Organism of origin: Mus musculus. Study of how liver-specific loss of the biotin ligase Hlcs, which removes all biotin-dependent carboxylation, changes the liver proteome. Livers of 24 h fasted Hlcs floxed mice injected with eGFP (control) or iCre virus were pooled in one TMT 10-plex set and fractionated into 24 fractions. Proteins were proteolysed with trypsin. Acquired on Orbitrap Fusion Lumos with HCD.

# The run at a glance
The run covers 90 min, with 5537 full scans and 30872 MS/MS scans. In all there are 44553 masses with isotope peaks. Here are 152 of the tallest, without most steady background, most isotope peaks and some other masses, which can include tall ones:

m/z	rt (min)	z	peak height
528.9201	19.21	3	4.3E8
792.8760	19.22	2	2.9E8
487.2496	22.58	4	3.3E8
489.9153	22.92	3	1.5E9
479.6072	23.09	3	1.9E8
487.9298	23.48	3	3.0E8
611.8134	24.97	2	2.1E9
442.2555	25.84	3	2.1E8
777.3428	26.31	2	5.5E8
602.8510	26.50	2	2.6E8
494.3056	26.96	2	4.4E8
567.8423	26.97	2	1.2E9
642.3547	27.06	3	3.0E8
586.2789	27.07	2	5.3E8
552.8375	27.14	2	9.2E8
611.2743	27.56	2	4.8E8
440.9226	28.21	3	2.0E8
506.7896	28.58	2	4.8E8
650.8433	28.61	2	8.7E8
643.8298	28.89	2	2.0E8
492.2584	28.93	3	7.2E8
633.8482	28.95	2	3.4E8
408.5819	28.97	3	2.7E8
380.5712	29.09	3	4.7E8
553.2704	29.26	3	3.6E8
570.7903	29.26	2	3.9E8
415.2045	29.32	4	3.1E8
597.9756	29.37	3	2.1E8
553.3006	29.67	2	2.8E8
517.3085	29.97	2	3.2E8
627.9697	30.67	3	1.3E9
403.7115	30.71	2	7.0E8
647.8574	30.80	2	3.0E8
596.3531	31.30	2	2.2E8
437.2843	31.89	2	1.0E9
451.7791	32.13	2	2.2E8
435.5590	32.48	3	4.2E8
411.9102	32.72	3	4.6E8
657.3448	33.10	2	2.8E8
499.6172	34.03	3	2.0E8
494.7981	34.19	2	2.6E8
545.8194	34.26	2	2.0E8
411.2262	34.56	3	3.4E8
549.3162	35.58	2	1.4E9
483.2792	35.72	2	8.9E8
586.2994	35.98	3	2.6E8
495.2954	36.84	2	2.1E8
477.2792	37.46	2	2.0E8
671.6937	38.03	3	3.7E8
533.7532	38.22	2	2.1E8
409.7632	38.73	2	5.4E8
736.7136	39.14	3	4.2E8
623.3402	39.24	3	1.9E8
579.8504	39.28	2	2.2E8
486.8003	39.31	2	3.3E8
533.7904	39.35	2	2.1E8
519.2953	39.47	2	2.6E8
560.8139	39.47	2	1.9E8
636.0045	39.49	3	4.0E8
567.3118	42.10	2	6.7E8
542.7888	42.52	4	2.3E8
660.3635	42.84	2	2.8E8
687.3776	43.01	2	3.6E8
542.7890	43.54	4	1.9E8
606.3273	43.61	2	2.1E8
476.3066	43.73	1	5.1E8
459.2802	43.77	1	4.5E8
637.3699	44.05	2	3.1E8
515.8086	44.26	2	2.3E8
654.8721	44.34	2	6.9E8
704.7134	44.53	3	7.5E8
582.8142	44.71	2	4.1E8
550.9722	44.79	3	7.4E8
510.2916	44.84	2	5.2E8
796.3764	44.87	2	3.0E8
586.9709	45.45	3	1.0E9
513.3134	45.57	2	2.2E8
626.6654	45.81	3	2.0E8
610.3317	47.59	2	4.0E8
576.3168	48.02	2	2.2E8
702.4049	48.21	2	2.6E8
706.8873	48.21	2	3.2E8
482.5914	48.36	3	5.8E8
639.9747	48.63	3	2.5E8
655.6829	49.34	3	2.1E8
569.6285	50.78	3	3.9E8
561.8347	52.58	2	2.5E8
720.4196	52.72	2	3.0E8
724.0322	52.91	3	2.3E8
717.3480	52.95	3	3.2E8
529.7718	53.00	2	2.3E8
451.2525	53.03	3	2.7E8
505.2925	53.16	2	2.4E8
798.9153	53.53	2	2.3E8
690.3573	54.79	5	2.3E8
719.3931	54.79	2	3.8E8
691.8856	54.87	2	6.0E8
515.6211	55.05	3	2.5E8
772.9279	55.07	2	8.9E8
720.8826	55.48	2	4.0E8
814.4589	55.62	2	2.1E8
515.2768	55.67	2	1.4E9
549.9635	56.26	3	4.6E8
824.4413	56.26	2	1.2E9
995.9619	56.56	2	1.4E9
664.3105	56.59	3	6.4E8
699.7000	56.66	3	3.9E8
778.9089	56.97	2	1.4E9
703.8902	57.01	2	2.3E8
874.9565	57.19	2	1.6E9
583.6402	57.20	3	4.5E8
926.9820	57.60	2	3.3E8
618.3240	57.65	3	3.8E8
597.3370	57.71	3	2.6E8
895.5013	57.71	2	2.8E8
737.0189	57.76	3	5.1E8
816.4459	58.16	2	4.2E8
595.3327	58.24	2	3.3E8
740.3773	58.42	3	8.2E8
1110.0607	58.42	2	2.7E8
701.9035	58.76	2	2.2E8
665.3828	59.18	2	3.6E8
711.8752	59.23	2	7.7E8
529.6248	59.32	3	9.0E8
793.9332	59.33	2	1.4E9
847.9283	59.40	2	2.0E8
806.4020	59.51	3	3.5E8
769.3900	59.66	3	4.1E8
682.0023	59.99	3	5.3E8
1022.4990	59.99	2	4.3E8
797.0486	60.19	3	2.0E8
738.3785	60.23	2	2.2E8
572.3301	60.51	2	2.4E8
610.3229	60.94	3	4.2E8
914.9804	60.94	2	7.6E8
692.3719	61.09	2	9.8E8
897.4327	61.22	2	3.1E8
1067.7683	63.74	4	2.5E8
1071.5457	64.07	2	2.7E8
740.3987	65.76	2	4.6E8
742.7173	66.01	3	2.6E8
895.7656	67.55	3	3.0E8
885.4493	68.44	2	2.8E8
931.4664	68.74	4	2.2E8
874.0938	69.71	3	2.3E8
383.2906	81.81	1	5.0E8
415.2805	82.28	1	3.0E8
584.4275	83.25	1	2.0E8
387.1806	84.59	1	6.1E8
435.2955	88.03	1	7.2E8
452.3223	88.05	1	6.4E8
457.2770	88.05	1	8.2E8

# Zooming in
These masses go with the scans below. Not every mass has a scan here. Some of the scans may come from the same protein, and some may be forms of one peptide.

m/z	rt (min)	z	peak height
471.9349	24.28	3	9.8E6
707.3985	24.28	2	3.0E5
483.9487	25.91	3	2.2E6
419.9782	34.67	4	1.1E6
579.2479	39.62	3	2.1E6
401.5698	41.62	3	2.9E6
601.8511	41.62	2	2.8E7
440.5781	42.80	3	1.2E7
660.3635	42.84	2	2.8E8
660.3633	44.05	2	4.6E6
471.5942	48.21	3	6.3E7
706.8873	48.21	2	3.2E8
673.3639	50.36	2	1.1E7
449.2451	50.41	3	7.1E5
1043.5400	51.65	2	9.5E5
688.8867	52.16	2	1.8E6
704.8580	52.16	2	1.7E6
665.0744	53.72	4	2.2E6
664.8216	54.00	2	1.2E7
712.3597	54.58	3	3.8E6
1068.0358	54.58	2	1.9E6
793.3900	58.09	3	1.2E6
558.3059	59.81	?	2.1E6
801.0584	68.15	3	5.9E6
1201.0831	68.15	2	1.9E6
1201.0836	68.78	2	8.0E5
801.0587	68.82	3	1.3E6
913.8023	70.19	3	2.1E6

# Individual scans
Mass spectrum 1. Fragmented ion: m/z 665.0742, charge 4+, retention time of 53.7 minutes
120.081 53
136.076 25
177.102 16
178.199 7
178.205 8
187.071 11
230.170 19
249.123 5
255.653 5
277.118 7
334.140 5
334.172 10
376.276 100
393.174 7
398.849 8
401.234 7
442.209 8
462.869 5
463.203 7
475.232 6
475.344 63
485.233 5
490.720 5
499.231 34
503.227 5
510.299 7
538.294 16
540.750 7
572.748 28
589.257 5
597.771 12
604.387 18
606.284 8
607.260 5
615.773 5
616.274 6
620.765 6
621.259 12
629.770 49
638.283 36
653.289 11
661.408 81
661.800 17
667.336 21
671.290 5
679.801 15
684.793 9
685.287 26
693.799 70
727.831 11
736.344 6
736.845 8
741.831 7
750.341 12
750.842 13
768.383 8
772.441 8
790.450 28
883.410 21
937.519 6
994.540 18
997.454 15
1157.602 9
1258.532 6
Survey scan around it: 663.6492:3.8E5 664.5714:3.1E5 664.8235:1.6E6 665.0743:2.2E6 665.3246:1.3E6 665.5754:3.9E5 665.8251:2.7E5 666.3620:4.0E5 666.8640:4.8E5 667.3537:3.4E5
Matched peaks: 376.276 y1 | 661.408 y4 | 693.799 b10²⁺ | 475.344 y2 | 120.081 imm F | 629.770 b9²⁺ | 499.231 b7²⁺ | 790.450 y5 | 572.748 b8²⁺ | 685.287 b10-NH3²⁺ | 136.076 imm Y | 883.410 b6 | 667.336 b4 | 230.170 tag ion | 604.387 y3 | 994.540 y7 | 538.294 b3 | 997.454 b7 | 750.842 b11²⁺ iso1 | 621.259 b9-NH3²⁺ | 750.341 b11²⁺ | 187.071 internal-EG | 334.172 b4²⁺ | 1157.602 y8 | 684.793 b10-H2O²⁺ | 442.209 b6²⁺ | 772.441 y5-H2O | 768.383 b5 | 401.234 b2 | 277.118 internal-FE | 741.831 b11-NH3²⁺ | 510.299 a3 | 1258.532 b9 | 937.519 y6 | 620.765 b9-H2O²⁺ | 503.227 internal-M(ox)NQI | 334.140 internal-GFE | 490.720 b7-NH3²⁺ | 249.123 internal-FE-CO
Proposed sequence: (tmt)-GNHETDNM(ox)NQIYGFEGEVK(tmt) selected as M+1 (near certain)

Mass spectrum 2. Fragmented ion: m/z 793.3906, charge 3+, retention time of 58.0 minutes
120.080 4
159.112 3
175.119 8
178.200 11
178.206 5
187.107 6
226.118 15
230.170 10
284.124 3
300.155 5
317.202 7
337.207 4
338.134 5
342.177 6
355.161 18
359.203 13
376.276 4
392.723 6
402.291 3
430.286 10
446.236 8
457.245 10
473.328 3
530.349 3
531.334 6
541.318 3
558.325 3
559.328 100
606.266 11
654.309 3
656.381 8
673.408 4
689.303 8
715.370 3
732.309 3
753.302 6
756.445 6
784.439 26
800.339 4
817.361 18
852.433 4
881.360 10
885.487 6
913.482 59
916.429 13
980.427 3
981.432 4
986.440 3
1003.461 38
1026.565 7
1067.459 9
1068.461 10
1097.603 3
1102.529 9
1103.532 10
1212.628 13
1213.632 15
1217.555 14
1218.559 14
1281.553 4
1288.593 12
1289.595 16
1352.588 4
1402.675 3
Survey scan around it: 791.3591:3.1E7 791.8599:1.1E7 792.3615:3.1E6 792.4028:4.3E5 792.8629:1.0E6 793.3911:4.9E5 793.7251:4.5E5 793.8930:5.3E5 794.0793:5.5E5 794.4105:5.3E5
Matched peaks: 559.328 b3 | 913.482 b6 | 1003.461 y9-CH4SO | 784.439 b5 | 355.161 internal-EPQ | 817.361 y7-CH4SO | 1289.595 y12-CH4SO iso1 | 226.118 internal-PQ | 1213.632 b9 iso1 | 1218.559 y11-CH4SO iso1 | 1217.555 y11-CH4SO | 359.203 y3 | 1212.628 b9 | 916.429 y8-CH4SO | 1288.593 y12-CH4SO | 606.266 y5 | 430.286 b2 | 1103.532 y10-CH4SO iso1 | 881.360 y7 | 230.170 tag ion | 1068.461 y9 iso1 | 1067.459 y9 | 1102.529 y10-CH4SO | 446.236 y4 | 689.303 y6-CH4SO | 656.381 b4 | 175.119 y1 | 1026.565 b7 | 317.202 b1 | 756.445 a5 | 885.487 a6 | 342.177 y3-NH3 | 753.302 y6 | 531.334 a3 | 187.107 internal-VS | 300.155 internal-IAD | 1352.588 y12 | 1281.553 y11 | 981.432 y8 iso1 | 159.112 internal-VS-CO | 1097.603 b8 | 654.309 internal-PQEIAD | 980.427 y8 | 402.291 a2 | 541.318 b3-H2O
Proposed sequence: (tmt)-SLEPQEIADVSVQM(ox)C(cam)SPSR (near certain)

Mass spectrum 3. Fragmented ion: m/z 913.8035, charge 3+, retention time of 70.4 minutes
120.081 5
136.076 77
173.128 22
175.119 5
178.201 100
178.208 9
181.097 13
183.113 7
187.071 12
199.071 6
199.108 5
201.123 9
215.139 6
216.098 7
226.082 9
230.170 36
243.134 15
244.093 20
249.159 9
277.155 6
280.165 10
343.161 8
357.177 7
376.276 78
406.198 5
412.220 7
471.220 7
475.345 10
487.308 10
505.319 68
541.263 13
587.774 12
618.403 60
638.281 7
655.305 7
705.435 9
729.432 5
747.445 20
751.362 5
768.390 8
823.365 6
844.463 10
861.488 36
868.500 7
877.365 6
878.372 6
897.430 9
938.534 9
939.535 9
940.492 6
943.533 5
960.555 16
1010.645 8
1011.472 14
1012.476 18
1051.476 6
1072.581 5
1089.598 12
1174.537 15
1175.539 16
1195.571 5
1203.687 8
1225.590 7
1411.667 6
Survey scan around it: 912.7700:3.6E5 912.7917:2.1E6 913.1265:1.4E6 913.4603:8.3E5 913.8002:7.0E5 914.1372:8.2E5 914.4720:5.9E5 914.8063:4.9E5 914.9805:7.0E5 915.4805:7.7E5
Matched peaks: 376.276 y1 | 136.076 imm Y | 505.319 y2 | 618.403 y3 | 230.170 tag ion | 861.488 y5 | 173.128 a2 | 747.445 y4 | 244.093 internal-NE | 960.555 y6 | 243.134 internal-LE | 181.097 internal-PT-H2O | 541.263 internal-PTVNE | 1089.598 y7 | 844.463 y5-NH3 | 487.308 y2-H2O | 280.165 b3-H2O | 226.082 internal-NE-H2O | 201.123 b2 | 249.159 internal-YL-CO | 343.161 internal-VNE | 357.177 internal-ENL | 216.098 internal-NE-CO | 471.220 internal-NENL | 183.113 b2-H2O | 412.220 internal-PTVN | 655.305 internal-PTVNEN | 277.155 internal-YL | 215.139 internal-LE-CO | 1072.581 y7-NH3 | 943.533 y6-NH3 | 199.108 internal-PT | 729.432 y4-H2O | 406.198 internal-YLE
Proposed sequence: SIPTVNENLENYYLEVNELEK(tmt) (very likely)

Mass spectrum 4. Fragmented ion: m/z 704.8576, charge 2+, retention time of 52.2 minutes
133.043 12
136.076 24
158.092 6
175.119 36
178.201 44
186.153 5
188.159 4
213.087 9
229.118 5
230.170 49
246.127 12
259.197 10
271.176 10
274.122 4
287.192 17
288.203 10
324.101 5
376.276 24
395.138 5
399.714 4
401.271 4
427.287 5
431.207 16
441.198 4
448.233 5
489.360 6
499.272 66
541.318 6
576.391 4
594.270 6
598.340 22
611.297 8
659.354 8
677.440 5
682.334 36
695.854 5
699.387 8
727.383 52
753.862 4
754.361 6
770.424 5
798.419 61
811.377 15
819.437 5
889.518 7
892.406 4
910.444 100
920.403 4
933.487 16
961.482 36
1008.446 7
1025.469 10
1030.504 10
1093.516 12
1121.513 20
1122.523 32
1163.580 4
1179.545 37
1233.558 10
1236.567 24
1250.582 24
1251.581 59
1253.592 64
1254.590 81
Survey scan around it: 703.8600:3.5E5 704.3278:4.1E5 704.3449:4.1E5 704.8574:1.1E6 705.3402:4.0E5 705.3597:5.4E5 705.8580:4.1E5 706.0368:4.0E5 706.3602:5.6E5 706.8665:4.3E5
Matched peaks: 910.444 y7 | 499.272 b3 | 798.419 b6 | 727.383 b5 | 230.170 tag ion | 682.334 y5 | 175.119 y1 | 961.482 b7 | 1122.523 y9 | 136.076 imm Y | 598.340 b4 | 1121.513 b8 | 287.192 b1 | 933.487 a7 | 431.207 y3-NH3 | 811.377 y6 | 246.127 internal-C(cam)L-CO | 133.043 imm C(cam) | 1093.516 a8 | 271.176 y2-NH3 | 288.203 y2 | 1025.469 y8 | 259.197 a1 | 213.087 internal-PD | 611.297 y4 | 699.387 a5 | 1008.446 y8-NH3 | 158.092 y1-NH3 | 594.270 y4-NH3 | 770.424 a6 | 448.233 y3 | 395.138 internal-AYC(cam) | 324.101 internal-YC(cam) | 695.854 precursor-H2O²⁺ | 229.118 internal-VE | 441.198 internal-PDVE | 274.122 internal-C(cam)L
Proposed sequence: (tmt)-GPDVEAYC(cam)LR (near certain)

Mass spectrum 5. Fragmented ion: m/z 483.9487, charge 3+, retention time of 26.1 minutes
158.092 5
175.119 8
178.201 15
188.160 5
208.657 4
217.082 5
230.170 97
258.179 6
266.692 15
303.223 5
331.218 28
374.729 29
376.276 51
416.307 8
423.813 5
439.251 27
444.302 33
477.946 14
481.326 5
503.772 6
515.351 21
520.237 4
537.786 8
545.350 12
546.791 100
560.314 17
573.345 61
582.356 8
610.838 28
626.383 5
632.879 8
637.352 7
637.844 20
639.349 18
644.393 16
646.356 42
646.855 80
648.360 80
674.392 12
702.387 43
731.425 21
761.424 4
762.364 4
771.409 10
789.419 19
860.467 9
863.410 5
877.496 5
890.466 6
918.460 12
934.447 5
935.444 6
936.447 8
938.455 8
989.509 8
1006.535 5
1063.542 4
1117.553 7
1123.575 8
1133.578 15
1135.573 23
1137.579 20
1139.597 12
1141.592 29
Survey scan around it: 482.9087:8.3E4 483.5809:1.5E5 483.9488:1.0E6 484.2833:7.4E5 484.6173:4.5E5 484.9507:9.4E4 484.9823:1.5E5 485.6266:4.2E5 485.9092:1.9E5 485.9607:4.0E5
Matched peaks: 230.170 tag ion | 573.345 b3 | 376.276 y1 | 702.387 b4 | 444.302 b2 | 374.729 y4²⁺ | 331.218 b1 | 439.251 y5²⁺ | 731.425 y4-NH3 | 515.351 y2-NH3 | 789.419 b5 | 560.314 y7²⁺ | 644.393 y3-NH3 | 266.692 y2²⁺ | 477.946 precursor-H2O³⁺ | 674.392 a4 | 918.460 b6 | 545.350 a3 | 771.409 b5-H2O | 860.467 y5-NH3 | 989.509 y6-NH3 | 537.786 b7²⁺ | 416.307 a2 | 890.466 a6 | 258.179 y2-NH3²⁺ | 503.772 y6²⁺ | 217.082 internal-ES | 1006.535 y6 | 303.223 a1 | 877.496 y5 | 761.424 a5
Proposed sequence: (tmt)-TIEESERK(tmt) (near certain)

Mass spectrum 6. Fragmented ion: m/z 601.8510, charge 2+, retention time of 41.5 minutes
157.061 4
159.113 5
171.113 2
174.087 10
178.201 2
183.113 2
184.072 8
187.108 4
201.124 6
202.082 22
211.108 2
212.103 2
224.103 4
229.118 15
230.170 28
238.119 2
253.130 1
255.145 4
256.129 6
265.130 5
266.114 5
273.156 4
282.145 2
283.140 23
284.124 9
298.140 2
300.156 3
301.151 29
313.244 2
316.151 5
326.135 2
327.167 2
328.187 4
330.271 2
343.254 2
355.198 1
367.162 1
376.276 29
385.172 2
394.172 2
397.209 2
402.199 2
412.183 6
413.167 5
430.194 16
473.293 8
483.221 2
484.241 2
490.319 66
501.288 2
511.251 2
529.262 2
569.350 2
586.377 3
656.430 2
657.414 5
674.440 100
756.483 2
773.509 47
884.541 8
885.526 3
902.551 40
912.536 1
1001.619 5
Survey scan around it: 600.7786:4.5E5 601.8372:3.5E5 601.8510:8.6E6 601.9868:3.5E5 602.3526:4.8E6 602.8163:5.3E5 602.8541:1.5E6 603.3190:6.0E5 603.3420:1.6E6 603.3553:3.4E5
Matched peaks: 674.440 y4 | 490.319 y2 | 773.509 y5 | 902.551 y6 | 301.151 b3 | 376.276 y1 | 230.170 tag ion | 283.140 b3-H2O | 202.082 b2 | 430.194 b4 | 229.118 internal-VE | 174.087 a2 | 284.124 b3-NH3 | 884.541 y6-H2O | 184.072 b2-H2O | 473.293 y2-NH3 | 412.183 b4-H2O | 201.124 internal-VE-CO | 413.167 b4-NH3 | 316.151 internal-SVE | 1001.619 y7 | 657.414 y4-NH3 | 159.113 internal-SV-CO | 187.108 internal-SV | 328.187 internal-VEV | 273.156 a3 | 885.526 y6-NH3 | 586.377 y3-NH3 | 300.156 internal-EVA | 756.483 y5-NH3 | 298.140 internal-SVE-H2O | 529.262 b5 | 402.199 a4 | 511.251 b5-H2O | 211.108 internal-VE-H2O | 282.145 internal-EVA-H2O | 656.430 y4-H2O | 171.113 internal-VA
Proposed sequence: NSVEVALNK(tmt) (near certain)

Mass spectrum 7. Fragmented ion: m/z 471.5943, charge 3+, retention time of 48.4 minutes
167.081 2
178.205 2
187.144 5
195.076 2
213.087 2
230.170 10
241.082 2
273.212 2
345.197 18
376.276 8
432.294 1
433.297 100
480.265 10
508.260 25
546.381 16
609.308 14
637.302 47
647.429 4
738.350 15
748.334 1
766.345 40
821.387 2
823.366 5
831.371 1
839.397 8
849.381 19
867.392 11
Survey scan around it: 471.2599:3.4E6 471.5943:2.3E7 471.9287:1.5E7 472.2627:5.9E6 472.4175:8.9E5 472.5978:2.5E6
Matched peaks: 433.297 y2 | 637.302 b3 | 766.345 b4 | 508.260 b2 | 849.381 b5-H2O | 345.197 b1 | 546.381 y3 | 738.350 a4 | 609.308 a3 | 867.392 b5 | 480.265 a2 | 230.170 tag ion | 839.397 a5 | 376.276 y1 | 647.429 y4 | 748.334 b4-H2O
Proposed sequence: (tmt)-DYEETIGK(tmt) (near certain)

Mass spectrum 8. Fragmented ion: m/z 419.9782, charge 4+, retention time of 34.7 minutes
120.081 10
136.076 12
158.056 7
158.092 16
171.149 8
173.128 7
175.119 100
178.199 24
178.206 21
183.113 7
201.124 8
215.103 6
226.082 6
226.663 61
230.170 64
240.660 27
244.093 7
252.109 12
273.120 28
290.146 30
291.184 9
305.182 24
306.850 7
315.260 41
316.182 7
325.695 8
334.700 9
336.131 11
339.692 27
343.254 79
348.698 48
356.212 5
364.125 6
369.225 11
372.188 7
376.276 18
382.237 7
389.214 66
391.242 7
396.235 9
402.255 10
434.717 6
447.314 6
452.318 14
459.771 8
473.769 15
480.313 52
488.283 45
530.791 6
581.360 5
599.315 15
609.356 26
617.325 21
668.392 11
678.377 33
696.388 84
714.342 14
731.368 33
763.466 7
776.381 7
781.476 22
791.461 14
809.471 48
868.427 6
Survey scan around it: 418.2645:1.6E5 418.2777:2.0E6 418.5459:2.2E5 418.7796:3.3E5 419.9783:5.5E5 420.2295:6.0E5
Matched peaks: 175.119 y1 | 696.388 b4 | 343.254 b1 | 389.214 y3 | 230.170 tag ion | 480.313 b2 | 348.698 b4²⁺ | 809.471 b5 | 488.283 y4 | 315.260 a1 | 678.377 b4-H2O | 731.368 y6 | 290.146 y2 | 273.120 y2-NH3 | 240.660 b2²⁺ | 339.692 b4-H2O²⁺ | 609.356 b3 | 305.182 b3²⁺ | 781.476 a5 | 617.325 y5 | 158.092 y1-NH3 | 473.769 b6²⁺ | 599.315 y5-H2O | 452.318 a2 | 714.342 y6-NH3 | 791.461 b5-H2O | 252.109 internal-HN | 668.392 a4 | 396.235 b5-H2O²⁺ | 201.124 internal-SI | 372.188 y3-NH3 | 183.113 internal-SI-H2O | 316.182 b6³⁺ | 244.093 internal-NE | 173.128 internal-SI-CO | 868.427 y7 | 215.103 internal-VD | 530.791 b7²⁺ | 434.717 y7²⁺ | 226.082 internal-NE-H2O | 581.360 a3
Proposed sequence: (tmt)-LHESIHNEVVDR (near certain)

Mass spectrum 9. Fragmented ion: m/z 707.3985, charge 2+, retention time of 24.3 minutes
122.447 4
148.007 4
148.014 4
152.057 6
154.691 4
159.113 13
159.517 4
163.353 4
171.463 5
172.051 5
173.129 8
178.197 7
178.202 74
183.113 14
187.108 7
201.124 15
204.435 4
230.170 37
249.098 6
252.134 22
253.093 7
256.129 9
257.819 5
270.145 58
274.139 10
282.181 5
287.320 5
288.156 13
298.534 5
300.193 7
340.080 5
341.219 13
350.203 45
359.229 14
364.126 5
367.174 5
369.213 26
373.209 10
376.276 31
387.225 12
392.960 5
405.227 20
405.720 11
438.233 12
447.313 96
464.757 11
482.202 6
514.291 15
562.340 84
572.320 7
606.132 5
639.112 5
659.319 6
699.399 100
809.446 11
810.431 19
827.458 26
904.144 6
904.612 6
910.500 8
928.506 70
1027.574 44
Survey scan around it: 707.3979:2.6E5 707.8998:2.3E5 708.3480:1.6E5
Matched peaks: 699.399 y4 | 447.313 y2 | 562.340 y3 | 928.506 y6 | 270.145 b3-H2O | 1027.574 y7 | 230.170 tag ion | 376.276 y1 | 827.458 y5 | 369.213 b4-H2O | 405.227 y5-H2O²⁺ | 810.431 y5-NH3 | 201.124 b2 | 514.291 y7²⁺ | 359.229 a4 | 183.113 b2-H2O | 288.156 b3 | 159.113 internal-SV-CO | 387.225 b4 | 405.720 y5-NH3²⁺ | 809.446 y5-H2O | 464.757 y6²⁺ | 274.139 internal-SSV | 373.209 internal-SSVV | 256.129 internal-SSV-H2O | 910.500 y6-H2O | 173.129 a2 | 253.093 internal-HD | 300.193 internal-VVT | 187.108 internal-SV | 482.202 internal-TQHD | 282.181 internal-VVT-H2O | 367.174 internal-TQH
Proposed sequence: LSSVVTQHDAK(tmt) (near certain)

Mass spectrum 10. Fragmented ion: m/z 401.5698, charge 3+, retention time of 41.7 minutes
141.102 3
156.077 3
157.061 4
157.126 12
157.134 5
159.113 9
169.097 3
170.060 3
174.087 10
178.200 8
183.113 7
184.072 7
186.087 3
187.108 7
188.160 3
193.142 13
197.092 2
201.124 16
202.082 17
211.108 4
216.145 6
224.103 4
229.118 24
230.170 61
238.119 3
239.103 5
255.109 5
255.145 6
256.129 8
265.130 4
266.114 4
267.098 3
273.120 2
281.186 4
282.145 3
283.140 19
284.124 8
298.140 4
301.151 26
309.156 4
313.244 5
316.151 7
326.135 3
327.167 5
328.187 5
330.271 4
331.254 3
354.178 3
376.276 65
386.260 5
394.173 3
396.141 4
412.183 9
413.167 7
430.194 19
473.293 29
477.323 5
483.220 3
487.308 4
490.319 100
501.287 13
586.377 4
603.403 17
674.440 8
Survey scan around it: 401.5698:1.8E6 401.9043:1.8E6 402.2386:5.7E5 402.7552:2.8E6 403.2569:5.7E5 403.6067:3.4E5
The same neutral mass as scan 6, at another charge and at about the same time. The peaks in common include scan 6's b2, b3, b4, y1, y2 and y4.
Matched peaks: 490.319 y2 | 376.276 y1 | 230.170 tag ion | 473.293 y2-NH3 | 301.151 b3 | 229.118 internal-VE | 283.140 b3-H2O | 430.194 b4 | 202.082 b2 | 603.403 y3 | 201.124 internal-VE-CO | 174.087 a2 | 412.183 b4-H2O | 159.113 internal-SV-CO | 284.124 b3-NH3 | 674.440 y4 | 413.167 b4-NH3 | 316.151 internal-SVE | 184.072 b2-H2O | 187.108 internal-SV | 328.187 internal-VEV | 298.140 internal-SVE-H2O | 586.377 y3-NH3 | 211.108 internal-VE-H2O | 169.097 internal-SV-H2O
Proposed sequence: NSVEVALNK(tmt) (near certain)

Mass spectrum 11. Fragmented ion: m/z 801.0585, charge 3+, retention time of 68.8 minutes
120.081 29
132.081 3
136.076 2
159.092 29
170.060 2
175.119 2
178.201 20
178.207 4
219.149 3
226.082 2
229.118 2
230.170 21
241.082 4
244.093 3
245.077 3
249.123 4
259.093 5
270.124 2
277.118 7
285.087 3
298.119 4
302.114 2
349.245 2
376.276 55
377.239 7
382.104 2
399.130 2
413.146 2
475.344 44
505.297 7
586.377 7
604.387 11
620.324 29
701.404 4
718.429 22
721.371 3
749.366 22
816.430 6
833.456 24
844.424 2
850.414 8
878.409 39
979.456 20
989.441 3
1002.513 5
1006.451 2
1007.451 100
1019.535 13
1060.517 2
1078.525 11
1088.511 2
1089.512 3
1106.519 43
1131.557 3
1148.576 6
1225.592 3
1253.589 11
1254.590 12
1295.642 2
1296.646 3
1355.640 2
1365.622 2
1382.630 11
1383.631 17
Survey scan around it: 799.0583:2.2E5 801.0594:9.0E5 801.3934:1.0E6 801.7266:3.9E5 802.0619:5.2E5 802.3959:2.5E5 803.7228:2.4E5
Matched peaks: 1007.451 b6 | 376.276 y1 | 475.344 y2 | 1106.519 b7 | 878.409 b5 | 620.324 b3 | 159.092 imm W | 120.081 imm F | 833.456 y5 | 749.366 b4 | 718.429 y4 | 230.170 tag ion | 979.456 a6 | 1383.631 b9 iso1 | 1019.535 y6 | 1254.590 b8 iso1 | 1253.589 b8 | 1078.525 a7 | 604.387 y3 | 1382.630 b9 | 850.414 a5 | 505.297 b2 | 377.239 b1 | 586.377 y3-H2O | 277.118 internal-FE | 1148.576 y7 | 816.430 y5-NH3 | 259.093 internal-EE | 1002.513 y6-NH3 | 249.123 internal-FE-CO | 241.082 internal-EE-H2O | 701.404 y4-NH3 | 721.371 a4 | 244.093 internal-QD | 1225.592 a8 | 245.077 internal-DE | 1296.646 y8 iso1 | 1131.557 y7-NH3 | 989.441 b6-H2O | 1089.512 b7-H2O iso1 | 1088.511 b7-H2O | 1295.642 y8 | 302.114 internal-WN(deam) | 229.118 internal-EV | 349.245 a1
Proposed sequence: (tmt)-FQDEEEVFEWN(deam)NEVK(tmt) (very likely)

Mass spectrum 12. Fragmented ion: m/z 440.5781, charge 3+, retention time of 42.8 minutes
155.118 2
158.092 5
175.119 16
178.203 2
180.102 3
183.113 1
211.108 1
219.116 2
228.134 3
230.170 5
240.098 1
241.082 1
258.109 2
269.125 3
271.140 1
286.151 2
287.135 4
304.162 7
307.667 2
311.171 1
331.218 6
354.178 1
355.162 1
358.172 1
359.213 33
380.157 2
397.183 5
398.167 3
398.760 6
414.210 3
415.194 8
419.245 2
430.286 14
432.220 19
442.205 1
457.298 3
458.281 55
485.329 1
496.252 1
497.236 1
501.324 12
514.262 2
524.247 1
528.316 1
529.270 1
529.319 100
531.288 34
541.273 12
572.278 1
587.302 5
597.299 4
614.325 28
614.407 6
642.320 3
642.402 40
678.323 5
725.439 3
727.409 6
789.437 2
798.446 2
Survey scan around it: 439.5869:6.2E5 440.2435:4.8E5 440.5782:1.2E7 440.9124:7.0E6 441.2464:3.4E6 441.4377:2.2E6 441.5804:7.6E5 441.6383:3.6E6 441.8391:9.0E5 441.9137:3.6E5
Matched peaks: 529.319 b3 | 458.281 b2 | 642.402 b4 | 531.288 y4 | 359.213 b1 | 614.325 y5-CH4SO | 432.220 y3 | 175.119 y1 | 430.286 a2 | 501.324 a3 | 415.194 y3-NH3 | 304.162 y2 | 331.218 a1 | 614.407 a4 | 727.409 y6-CH4SO | 678.323 y5 | 230.170 tag ion | 158.092 y1-NH3 | 287.135 y2-NH3 | 414.210 y3-H2O | 228.134 internal-VQ | 725.439 b5-CH4SO | 419.245 precursor-CH4SO³⁺ | 789.437 b5 | 514.262 y4-NH3 | 286.151 y2-H2O | 258.109 internal-QE | 798.446 y7-CH4SO | 240.098 internal-QE-H2O
Proposed sequence: (tmt)-EVALM(ox)VQER (near certain)

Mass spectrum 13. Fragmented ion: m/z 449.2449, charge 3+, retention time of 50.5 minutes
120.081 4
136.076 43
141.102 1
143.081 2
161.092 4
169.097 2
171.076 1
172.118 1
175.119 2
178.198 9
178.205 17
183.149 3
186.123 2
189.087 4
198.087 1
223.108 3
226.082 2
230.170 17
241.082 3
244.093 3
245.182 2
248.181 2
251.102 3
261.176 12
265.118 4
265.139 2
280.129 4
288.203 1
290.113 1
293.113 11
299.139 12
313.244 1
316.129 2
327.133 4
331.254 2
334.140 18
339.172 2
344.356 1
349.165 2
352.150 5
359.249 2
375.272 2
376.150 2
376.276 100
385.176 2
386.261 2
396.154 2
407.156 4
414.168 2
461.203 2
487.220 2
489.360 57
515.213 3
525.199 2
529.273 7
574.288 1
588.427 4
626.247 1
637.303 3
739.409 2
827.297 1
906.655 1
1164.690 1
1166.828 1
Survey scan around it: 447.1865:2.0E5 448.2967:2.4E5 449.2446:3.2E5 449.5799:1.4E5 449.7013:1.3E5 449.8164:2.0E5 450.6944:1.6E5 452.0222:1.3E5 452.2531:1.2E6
Matched peaks: 376.276 y1 | 489.360 y2 | 136.076 imm Y | 334.140 b3-H2O | 230.170 tag ion | 299.139 internal-YY-CO | 293.113 internal-YE | 352.150 b3 | 407.156 internal-YEN | 161.092 a2 | 588.427 y3 | 189.087 b2 | 265.118 internal-YE-CO | 327.133 internal-YY | 515.213 b4 | 223.108 internal-SY-CO | 251.102 internal-SY | 244.093 internal-EN | 226.082 internal-EN-H2O | 359.249 y1-NH3 | 245.182 y2²⁺ | 487.220 a4 | 414.168 internal-SYY | 396.154 internal-SYY-H2O | 171.076 b2-H2O | 626.247 b5-H2O
Proposed sequence: TSYYENVIK(tmt) (near certain)

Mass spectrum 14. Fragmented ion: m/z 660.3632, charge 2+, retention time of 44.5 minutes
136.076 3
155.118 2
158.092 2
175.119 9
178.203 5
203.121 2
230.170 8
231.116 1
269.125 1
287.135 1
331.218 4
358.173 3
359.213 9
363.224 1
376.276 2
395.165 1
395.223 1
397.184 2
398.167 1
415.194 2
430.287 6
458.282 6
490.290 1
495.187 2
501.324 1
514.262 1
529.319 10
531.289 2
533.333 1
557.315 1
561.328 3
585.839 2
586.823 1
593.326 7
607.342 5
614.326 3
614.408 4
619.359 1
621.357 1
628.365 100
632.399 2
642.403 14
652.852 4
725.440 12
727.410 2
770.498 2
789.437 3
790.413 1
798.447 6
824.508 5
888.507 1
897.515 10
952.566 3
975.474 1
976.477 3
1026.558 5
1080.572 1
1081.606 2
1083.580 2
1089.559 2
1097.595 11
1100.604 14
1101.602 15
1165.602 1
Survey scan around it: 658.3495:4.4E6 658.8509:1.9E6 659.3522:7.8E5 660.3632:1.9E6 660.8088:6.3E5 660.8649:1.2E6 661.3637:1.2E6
The same neutral mass as scan 12, at another charge, but 2 min later. Shared peaks include that scan's b1, b2, b3, b4, b5, y1 and y4.
Matched peaks: 628.365 precursor-CH4SO²⁺ | 642.403 b4 | 725.440 b5-CH4SO | 529.319 b3 | 897.515 y8-CH4SO | 359.213 b1 | 175.119 y1 | 230.170 tag ion | 458.282 b2 | 798.447 y7-CH4SO | 430.287 a2 | 824.508 b6-CH4SO | 331.218 a1 | 614.408 a4 | 789.437 b5 | 952.566 b7-CH4SO | 614.326 y5-CH4SO | 531.289 y4 | 1081.606 b8-CH4SO | 727.410 y6-CH4SO | 158.092 y1-NH3 | 415.194 y3-NH3 | 888.507 b6 | 514.262 y4-NH3 | 287.135 y2-NH3 | 501.324 a3
Proposed sequence: (tmt)-EVALM(ox)VQER (near certain)

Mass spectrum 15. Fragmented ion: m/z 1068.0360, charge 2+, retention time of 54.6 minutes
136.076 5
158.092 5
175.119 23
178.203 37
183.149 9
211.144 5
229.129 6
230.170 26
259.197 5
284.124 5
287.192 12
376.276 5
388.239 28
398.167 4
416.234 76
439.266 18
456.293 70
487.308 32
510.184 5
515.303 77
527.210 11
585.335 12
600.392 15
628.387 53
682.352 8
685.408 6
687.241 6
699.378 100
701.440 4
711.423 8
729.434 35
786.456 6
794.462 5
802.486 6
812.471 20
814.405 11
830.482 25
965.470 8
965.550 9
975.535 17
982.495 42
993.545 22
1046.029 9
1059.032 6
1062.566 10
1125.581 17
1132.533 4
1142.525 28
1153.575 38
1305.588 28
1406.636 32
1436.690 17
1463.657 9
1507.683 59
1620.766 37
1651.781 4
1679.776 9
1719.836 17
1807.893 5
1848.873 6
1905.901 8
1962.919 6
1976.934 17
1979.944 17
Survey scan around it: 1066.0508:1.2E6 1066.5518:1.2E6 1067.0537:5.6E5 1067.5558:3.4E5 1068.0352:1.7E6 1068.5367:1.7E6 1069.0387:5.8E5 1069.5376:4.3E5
Matched peaks: 699.378 y6 | 515.303 b3 | 416.234 b2 | 456.293 y4 | 1507.683 y13 | 628.387 b4 | 982.495 y9 | 1153.575 b8 | 1620.766 y14 | 729.434 b5 | 1406.636 y12 | 487.308 a3 | 1305.588 y11 | 388.239 a2 | 1142.525 y10 | 230.170 tag ion | 830.482 b6 | 175.119 y1 | 993.545 b7 | 812.471 b6-H2O | 439.266 y4-NH3 | 975.535 b7-H2O | 1719.836 y15 | 1436.690 b11 | 1125.581 a8 | 600.392 a4 | 287.192 b1 | 585.335 y5 | 814.405 y7 | 527.210 internal-PAN(deam)NE | 1679.776 b13 | 183.149 internal-PI-CO | 965.550 a7 | 682.352 y6-NH3 | 711.423 b5-H2O | 965.470 y9-NH3 | 229.129 y2-NH3 | 802.486 a6 | 1059.032 precursor-H2O²⁺ | 1848.873 y16 | 284.124 internal-PAN(deam) | 211.144 internal-PI | 259.197 a1 | 136.076 imm Y | 158.092 y1-NH3 | 701.440 a5 | 398.167 internal-PAN(deam)N | 1651.781 a13
Proposed sequence: (tmt)-GEVITTYC(cam)PAN(deam)NEPIAR (near certain)

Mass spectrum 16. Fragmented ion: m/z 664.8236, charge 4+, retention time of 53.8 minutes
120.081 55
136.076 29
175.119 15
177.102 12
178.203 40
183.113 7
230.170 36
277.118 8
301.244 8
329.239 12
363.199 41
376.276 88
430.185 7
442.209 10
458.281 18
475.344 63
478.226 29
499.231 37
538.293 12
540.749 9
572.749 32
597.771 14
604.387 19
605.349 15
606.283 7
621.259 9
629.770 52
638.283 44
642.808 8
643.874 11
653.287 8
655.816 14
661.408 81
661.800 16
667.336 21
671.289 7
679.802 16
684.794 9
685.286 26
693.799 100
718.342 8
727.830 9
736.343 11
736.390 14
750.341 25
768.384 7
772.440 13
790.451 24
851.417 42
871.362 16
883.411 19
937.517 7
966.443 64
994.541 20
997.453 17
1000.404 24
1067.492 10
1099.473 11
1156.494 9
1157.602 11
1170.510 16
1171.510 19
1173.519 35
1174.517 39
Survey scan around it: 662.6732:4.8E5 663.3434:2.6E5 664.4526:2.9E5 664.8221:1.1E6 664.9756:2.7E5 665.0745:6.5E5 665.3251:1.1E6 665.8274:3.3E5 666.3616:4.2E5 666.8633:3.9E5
Matched peaks: 693.799 b10²⁺ | 376.276 y1 | 661.408 y4 | 475.344 y2 | 120.081 imm F | 629.770 b9²⁺ | 499.231 b7²⁺ | 230.170 tag ion | 572.749 b8²⁺ | 136.076 imm Y | 685.286 b10-NH3²⁺ | 750.341 b11²⁺ | 790.451 y5 | 667.336 b4 | 994.541 y7 | 604.387 y3 | 883.411 b6 | 997.453 b7 | 772.440 y5-H2O | 538.293 b3 | 1157.602 y8 | 442.209 b6²⁺ | 621.259 b9-NH3²⁺ | 684.794 b10-H2O²⁺ | 277.118 internal-FE | 937.517 y6 | 768.384 b5
Proposed sequence: (tmt)-GNHETDNM(ox)NQIYGFEGEVK(tmt) (near certain)
Apparently also in the isolation window: (tmt)-VEFMDDTSR, 2+, precursor 664.82. Ions: 175.119 y1 | 363.199 y3 | 458.281 b2 | 478.226 y4 | 605.349 b3 | 736.390 b4 | 851.417 b5 | 871.362 y7 | 966.443 b6 | 1000.404 y8 | 1067.492 b7

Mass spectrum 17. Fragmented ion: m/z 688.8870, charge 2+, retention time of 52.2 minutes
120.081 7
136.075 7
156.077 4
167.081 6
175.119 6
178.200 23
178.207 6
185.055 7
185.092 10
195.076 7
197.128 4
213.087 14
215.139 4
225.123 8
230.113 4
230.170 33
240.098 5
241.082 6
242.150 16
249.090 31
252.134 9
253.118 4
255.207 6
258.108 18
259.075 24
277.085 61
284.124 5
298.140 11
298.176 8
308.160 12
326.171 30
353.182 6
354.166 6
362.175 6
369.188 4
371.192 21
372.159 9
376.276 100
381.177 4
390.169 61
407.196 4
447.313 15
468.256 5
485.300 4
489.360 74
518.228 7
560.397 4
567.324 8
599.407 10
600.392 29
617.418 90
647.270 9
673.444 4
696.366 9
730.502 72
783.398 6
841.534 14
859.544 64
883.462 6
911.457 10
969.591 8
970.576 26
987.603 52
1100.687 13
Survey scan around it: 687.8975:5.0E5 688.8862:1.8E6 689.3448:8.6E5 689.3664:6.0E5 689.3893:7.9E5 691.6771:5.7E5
Matched peaks: 376.276 y1 | 617.418 y3 | 489.360 y2 | 730.502 y4 | 859.544 y5 | 277.085 b2 | 390.169 b3 | 987.603 y6 | 230.170 tag ion | 249.090 a2 | 326.171 b3-CH4SO | 600.392 y3-NH3 | 970.576 y6-NH3 | 259.075 b2-H2O | 371.192 internal-ELQ | 258.108 internal-QE | 242.150 internal-LQ | 841.534 y5-H2O | 213.087 b2-CH4SO | 1100.687 y7 | 599.407 y3-H2O | 647.270 b5 | 372.159 b3-H2O | 969.591 y6-H2O | 518.228 b4 | 353.182 internal-ELQ-H2O | 362.175 a3 | 240.098 internal-QE-H2O | 485.300 y6-H2O²⁺ | 230.113 internal-QE-CO
Proposed sequence: M(ox)ELQEIQLK(tmt) (toss-up); or M(ox)EIQEIQLK(tmt) (toss-up)

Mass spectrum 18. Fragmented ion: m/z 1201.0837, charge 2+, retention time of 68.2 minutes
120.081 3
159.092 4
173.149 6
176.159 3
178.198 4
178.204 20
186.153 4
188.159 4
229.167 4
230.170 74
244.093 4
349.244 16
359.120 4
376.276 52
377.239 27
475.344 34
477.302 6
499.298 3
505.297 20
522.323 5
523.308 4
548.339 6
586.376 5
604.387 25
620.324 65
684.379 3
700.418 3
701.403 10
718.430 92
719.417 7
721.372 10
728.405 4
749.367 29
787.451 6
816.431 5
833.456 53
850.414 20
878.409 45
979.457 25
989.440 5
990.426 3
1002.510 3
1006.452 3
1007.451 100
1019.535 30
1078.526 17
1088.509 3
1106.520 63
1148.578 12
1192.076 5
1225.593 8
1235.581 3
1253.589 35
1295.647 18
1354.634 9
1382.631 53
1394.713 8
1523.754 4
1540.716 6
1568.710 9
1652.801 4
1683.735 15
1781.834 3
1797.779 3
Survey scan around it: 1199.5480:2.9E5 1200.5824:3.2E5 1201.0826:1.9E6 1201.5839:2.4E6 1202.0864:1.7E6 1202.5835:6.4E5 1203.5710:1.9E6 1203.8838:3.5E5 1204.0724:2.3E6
The same neutral mass as scan 11, in a different charge state. Recurring here: scan 11's y1, y2, y3, y4, y5, y6, y7 and y8.
Matched peaks: 1007.451 b6 | 718.430 y4 | 230.170 tag ion | 620.324 b3 | 1106.520 b7 | 833.456 y5 | 1382.631 b9 | 376.276 y1 | 878.409 b5 | 1253.589 b8 | 475.344 y2 | 1019.535 y6 | 749.367 b4 | 377.239 b1 | 604.387 y3 | 979.457 a6 | 505.297 b2 | 850.414 a5 | 1295.647 y8 | 1078.526 a7 | 349.244 a1 | 1683.735 b11 | 1148.578 y7 | 721.372 a4 | 701.403 y4-NH3 | 1354.634 a9 | 1568.710 b10 | 1225.593 a8 | 1394.713 y9 | 477.302 a2 | 1540.716 a10 | 586.376 y3-H2O | 816.431 y5-NH3 | 1192.076 precursor-H2O²⁺ | 989.440 b6-H2O | 159.092 imm W | 1523.754 y10 | 1652.801 y11 | 244.093 internal-QD | 359.120 internal-N(deam)NE | 1002.510 y6-NH3 | 1235.581 b8-H2O | 1781.834 y12 | 1797.779 b12 | 700.418 y4-H2O | 1088.509 b7-H2O | 990.426 b6-NH3 | 120.081 imm F
Proposed sequence: (tmt)-FQDEEEVFEWN(deam)NEVK(tmt) (near certain)

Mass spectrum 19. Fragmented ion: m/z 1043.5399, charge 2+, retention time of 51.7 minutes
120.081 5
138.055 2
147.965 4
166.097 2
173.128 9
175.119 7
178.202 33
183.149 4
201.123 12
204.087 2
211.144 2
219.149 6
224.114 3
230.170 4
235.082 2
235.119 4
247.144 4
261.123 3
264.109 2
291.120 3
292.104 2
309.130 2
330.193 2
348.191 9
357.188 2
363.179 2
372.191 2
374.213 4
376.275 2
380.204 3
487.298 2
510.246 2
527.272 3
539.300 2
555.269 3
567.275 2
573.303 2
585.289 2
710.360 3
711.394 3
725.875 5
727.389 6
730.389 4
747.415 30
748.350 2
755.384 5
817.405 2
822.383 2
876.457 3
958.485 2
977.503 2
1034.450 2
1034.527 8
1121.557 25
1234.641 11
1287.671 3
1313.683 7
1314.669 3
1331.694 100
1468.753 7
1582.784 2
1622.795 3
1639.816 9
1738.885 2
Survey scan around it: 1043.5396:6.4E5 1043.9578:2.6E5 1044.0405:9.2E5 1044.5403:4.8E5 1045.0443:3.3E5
Matched peaks: 1331.694 y12 | 747.415 y6 | 1121.557 y10 | 201.123 b2 | 1234.641 y11 | 1639.816 y15 | 348.191 b3 | 173.128 a2 | 1034.527 y9 | 1313.683 y12-H2O | 1468.753 y13 | 175.119 y1 | 727.389 a7 | 219.149 internal-VF-CO | 725.875 y13-H2O²⁺ | 120.081 imm F | 755.384 b7 | 730.389 y6-NH3 | 183.149 internal-PI-CO | 374.213 y3 | 235.119 internal-HP | 247.144 internal-VF | 261.123 internal-PY | 1622.795 y15-NH3 | 1314.669 y12-NH3 | 876.457 y7 | 1738.885 y16 | 309.130 internal-GNH | 585.289 internal-PISGTE | 357.188 y3-NH3 | 1582.784 y14 | 977.503 y8 | 487.298 y4 | 573.303 internal-PYIAQ | 211.144 internal-PI
Proposed sequence: TVFVGNHPISGTEPYIAQR (near certain)

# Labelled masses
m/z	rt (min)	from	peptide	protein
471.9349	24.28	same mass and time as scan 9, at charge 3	LSSVVTQHDAK(tmt)	Yars1
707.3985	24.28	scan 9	LSSVVTQHDAK(tmt)	Yars1
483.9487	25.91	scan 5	(tmt)-TIEESERK(tmt)	Atp11c
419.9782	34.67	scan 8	(tmt)-LHESIHNEVVDR	Aldh7a1
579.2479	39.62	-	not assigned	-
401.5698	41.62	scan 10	NSVEVALNK(tmt)	Yars1
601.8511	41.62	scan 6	NSVEVALNK(tmt)	Yars1
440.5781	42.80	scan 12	(tmt)-EVALM(ox)VQER	Aldh7a1
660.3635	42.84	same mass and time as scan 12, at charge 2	(tmt)-EVALM(ox)VQER	Aldh7a1
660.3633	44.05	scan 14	(tmt)-EVALM(ox)VQER	Aldh7a1
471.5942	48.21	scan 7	(tmt)-DYEETIGK(tmt)	Aldh7a1
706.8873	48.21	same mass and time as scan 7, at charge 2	(tmt)-DYEETIGK(tmt)	Aldh7a1
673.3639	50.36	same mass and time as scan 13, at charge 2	TSYYENVIK(tmt)	Yars1
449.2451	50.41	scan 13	TSYYENVIK(tmt)	Yars1
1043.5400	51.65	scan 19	TVFVGNHPISGTEPYIAQR	Atp11c
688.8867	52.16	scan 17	M(ox)ELQEIQLK(tmt) (I or L uncertain)	Tpm3-rs7 (or a close relative)
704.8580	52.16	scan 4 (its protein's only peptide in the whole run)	(tmt)-GPDVEAYC(cam)LR	Tmem9b (rests on one peptide)
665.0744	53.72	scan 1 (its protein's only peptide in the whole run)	(tmt)-GNHETDNM(ox)NQIYGFEGEVK(tmt) selected as M+1	Ppp5c (rests on one peptide)
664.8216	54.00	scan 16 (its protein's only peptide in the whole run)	(tmt)-GNHETDNM(ox)NQIYGFEGEVK(tmt)	Ppp5c (rests on one peptide)
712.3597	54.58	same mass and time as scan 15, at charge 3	(tmt)-GEVITTYC(cam)PAN(deam)NEPIAR	Aldh7a1
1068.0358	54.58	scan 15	(tmt)-GEVITTYC(cam)PAN(deam)NEPIAR	Aldh7a1
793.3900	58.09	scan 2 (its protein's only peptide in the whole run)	(tmt)-SLEPQEIADVSVQM(ox)C(cam)SPSR	Ilrun (rests on one peptide)
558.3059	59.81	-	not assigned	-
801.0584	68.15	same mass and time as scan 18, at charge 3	(tmt)-FQDEEEVFEWN(deam)NEVK(tmt)	Aldh7a1
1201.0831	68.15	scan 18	(tmt)-FQDEEEVFEWN(deam)NEVK(tmt)	Aldh7a1
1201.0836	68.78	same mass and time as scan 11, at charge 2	(tmt)-FQDEEEVFEWN(deam)NEVK(tmt)	Aldh7a1
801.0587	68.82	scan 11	(tmt)-FQDEEEVFEWN(deam)NEVK(tmt)	Aldh7a1
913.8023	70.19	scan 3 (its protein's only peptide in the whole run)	SIPTVNENLENYYLEVNELEK(tmt)	Lum (rests on one peptide)

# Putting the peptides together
- Scans 5 and 19: 2 peptides of Phospholipid-transporting ATPase 11C (Atp11c, Q9QZW0). These scans cover residues 21-39 and 704-711 of its 1129 residues.
- Scans 6, 9, 10 and 13: 3 peptides of Tyrosine--tRNA ligase, cytoplasmic (Yars1, Q91WQ3). These scans cover residues 94-102, 136-146 and 311-319 of its 528 residues.
- Scans 7, 8, 11, 12, 14, 15 and 18: 5 peptides of Alpha-aminoadipic semialdehyde dehydrogenase (Aldh7a1, Q9DBF1). These scans cover residues 63-79, 87-94, 281-289, 338-349 and 438-452 of its 539 residues.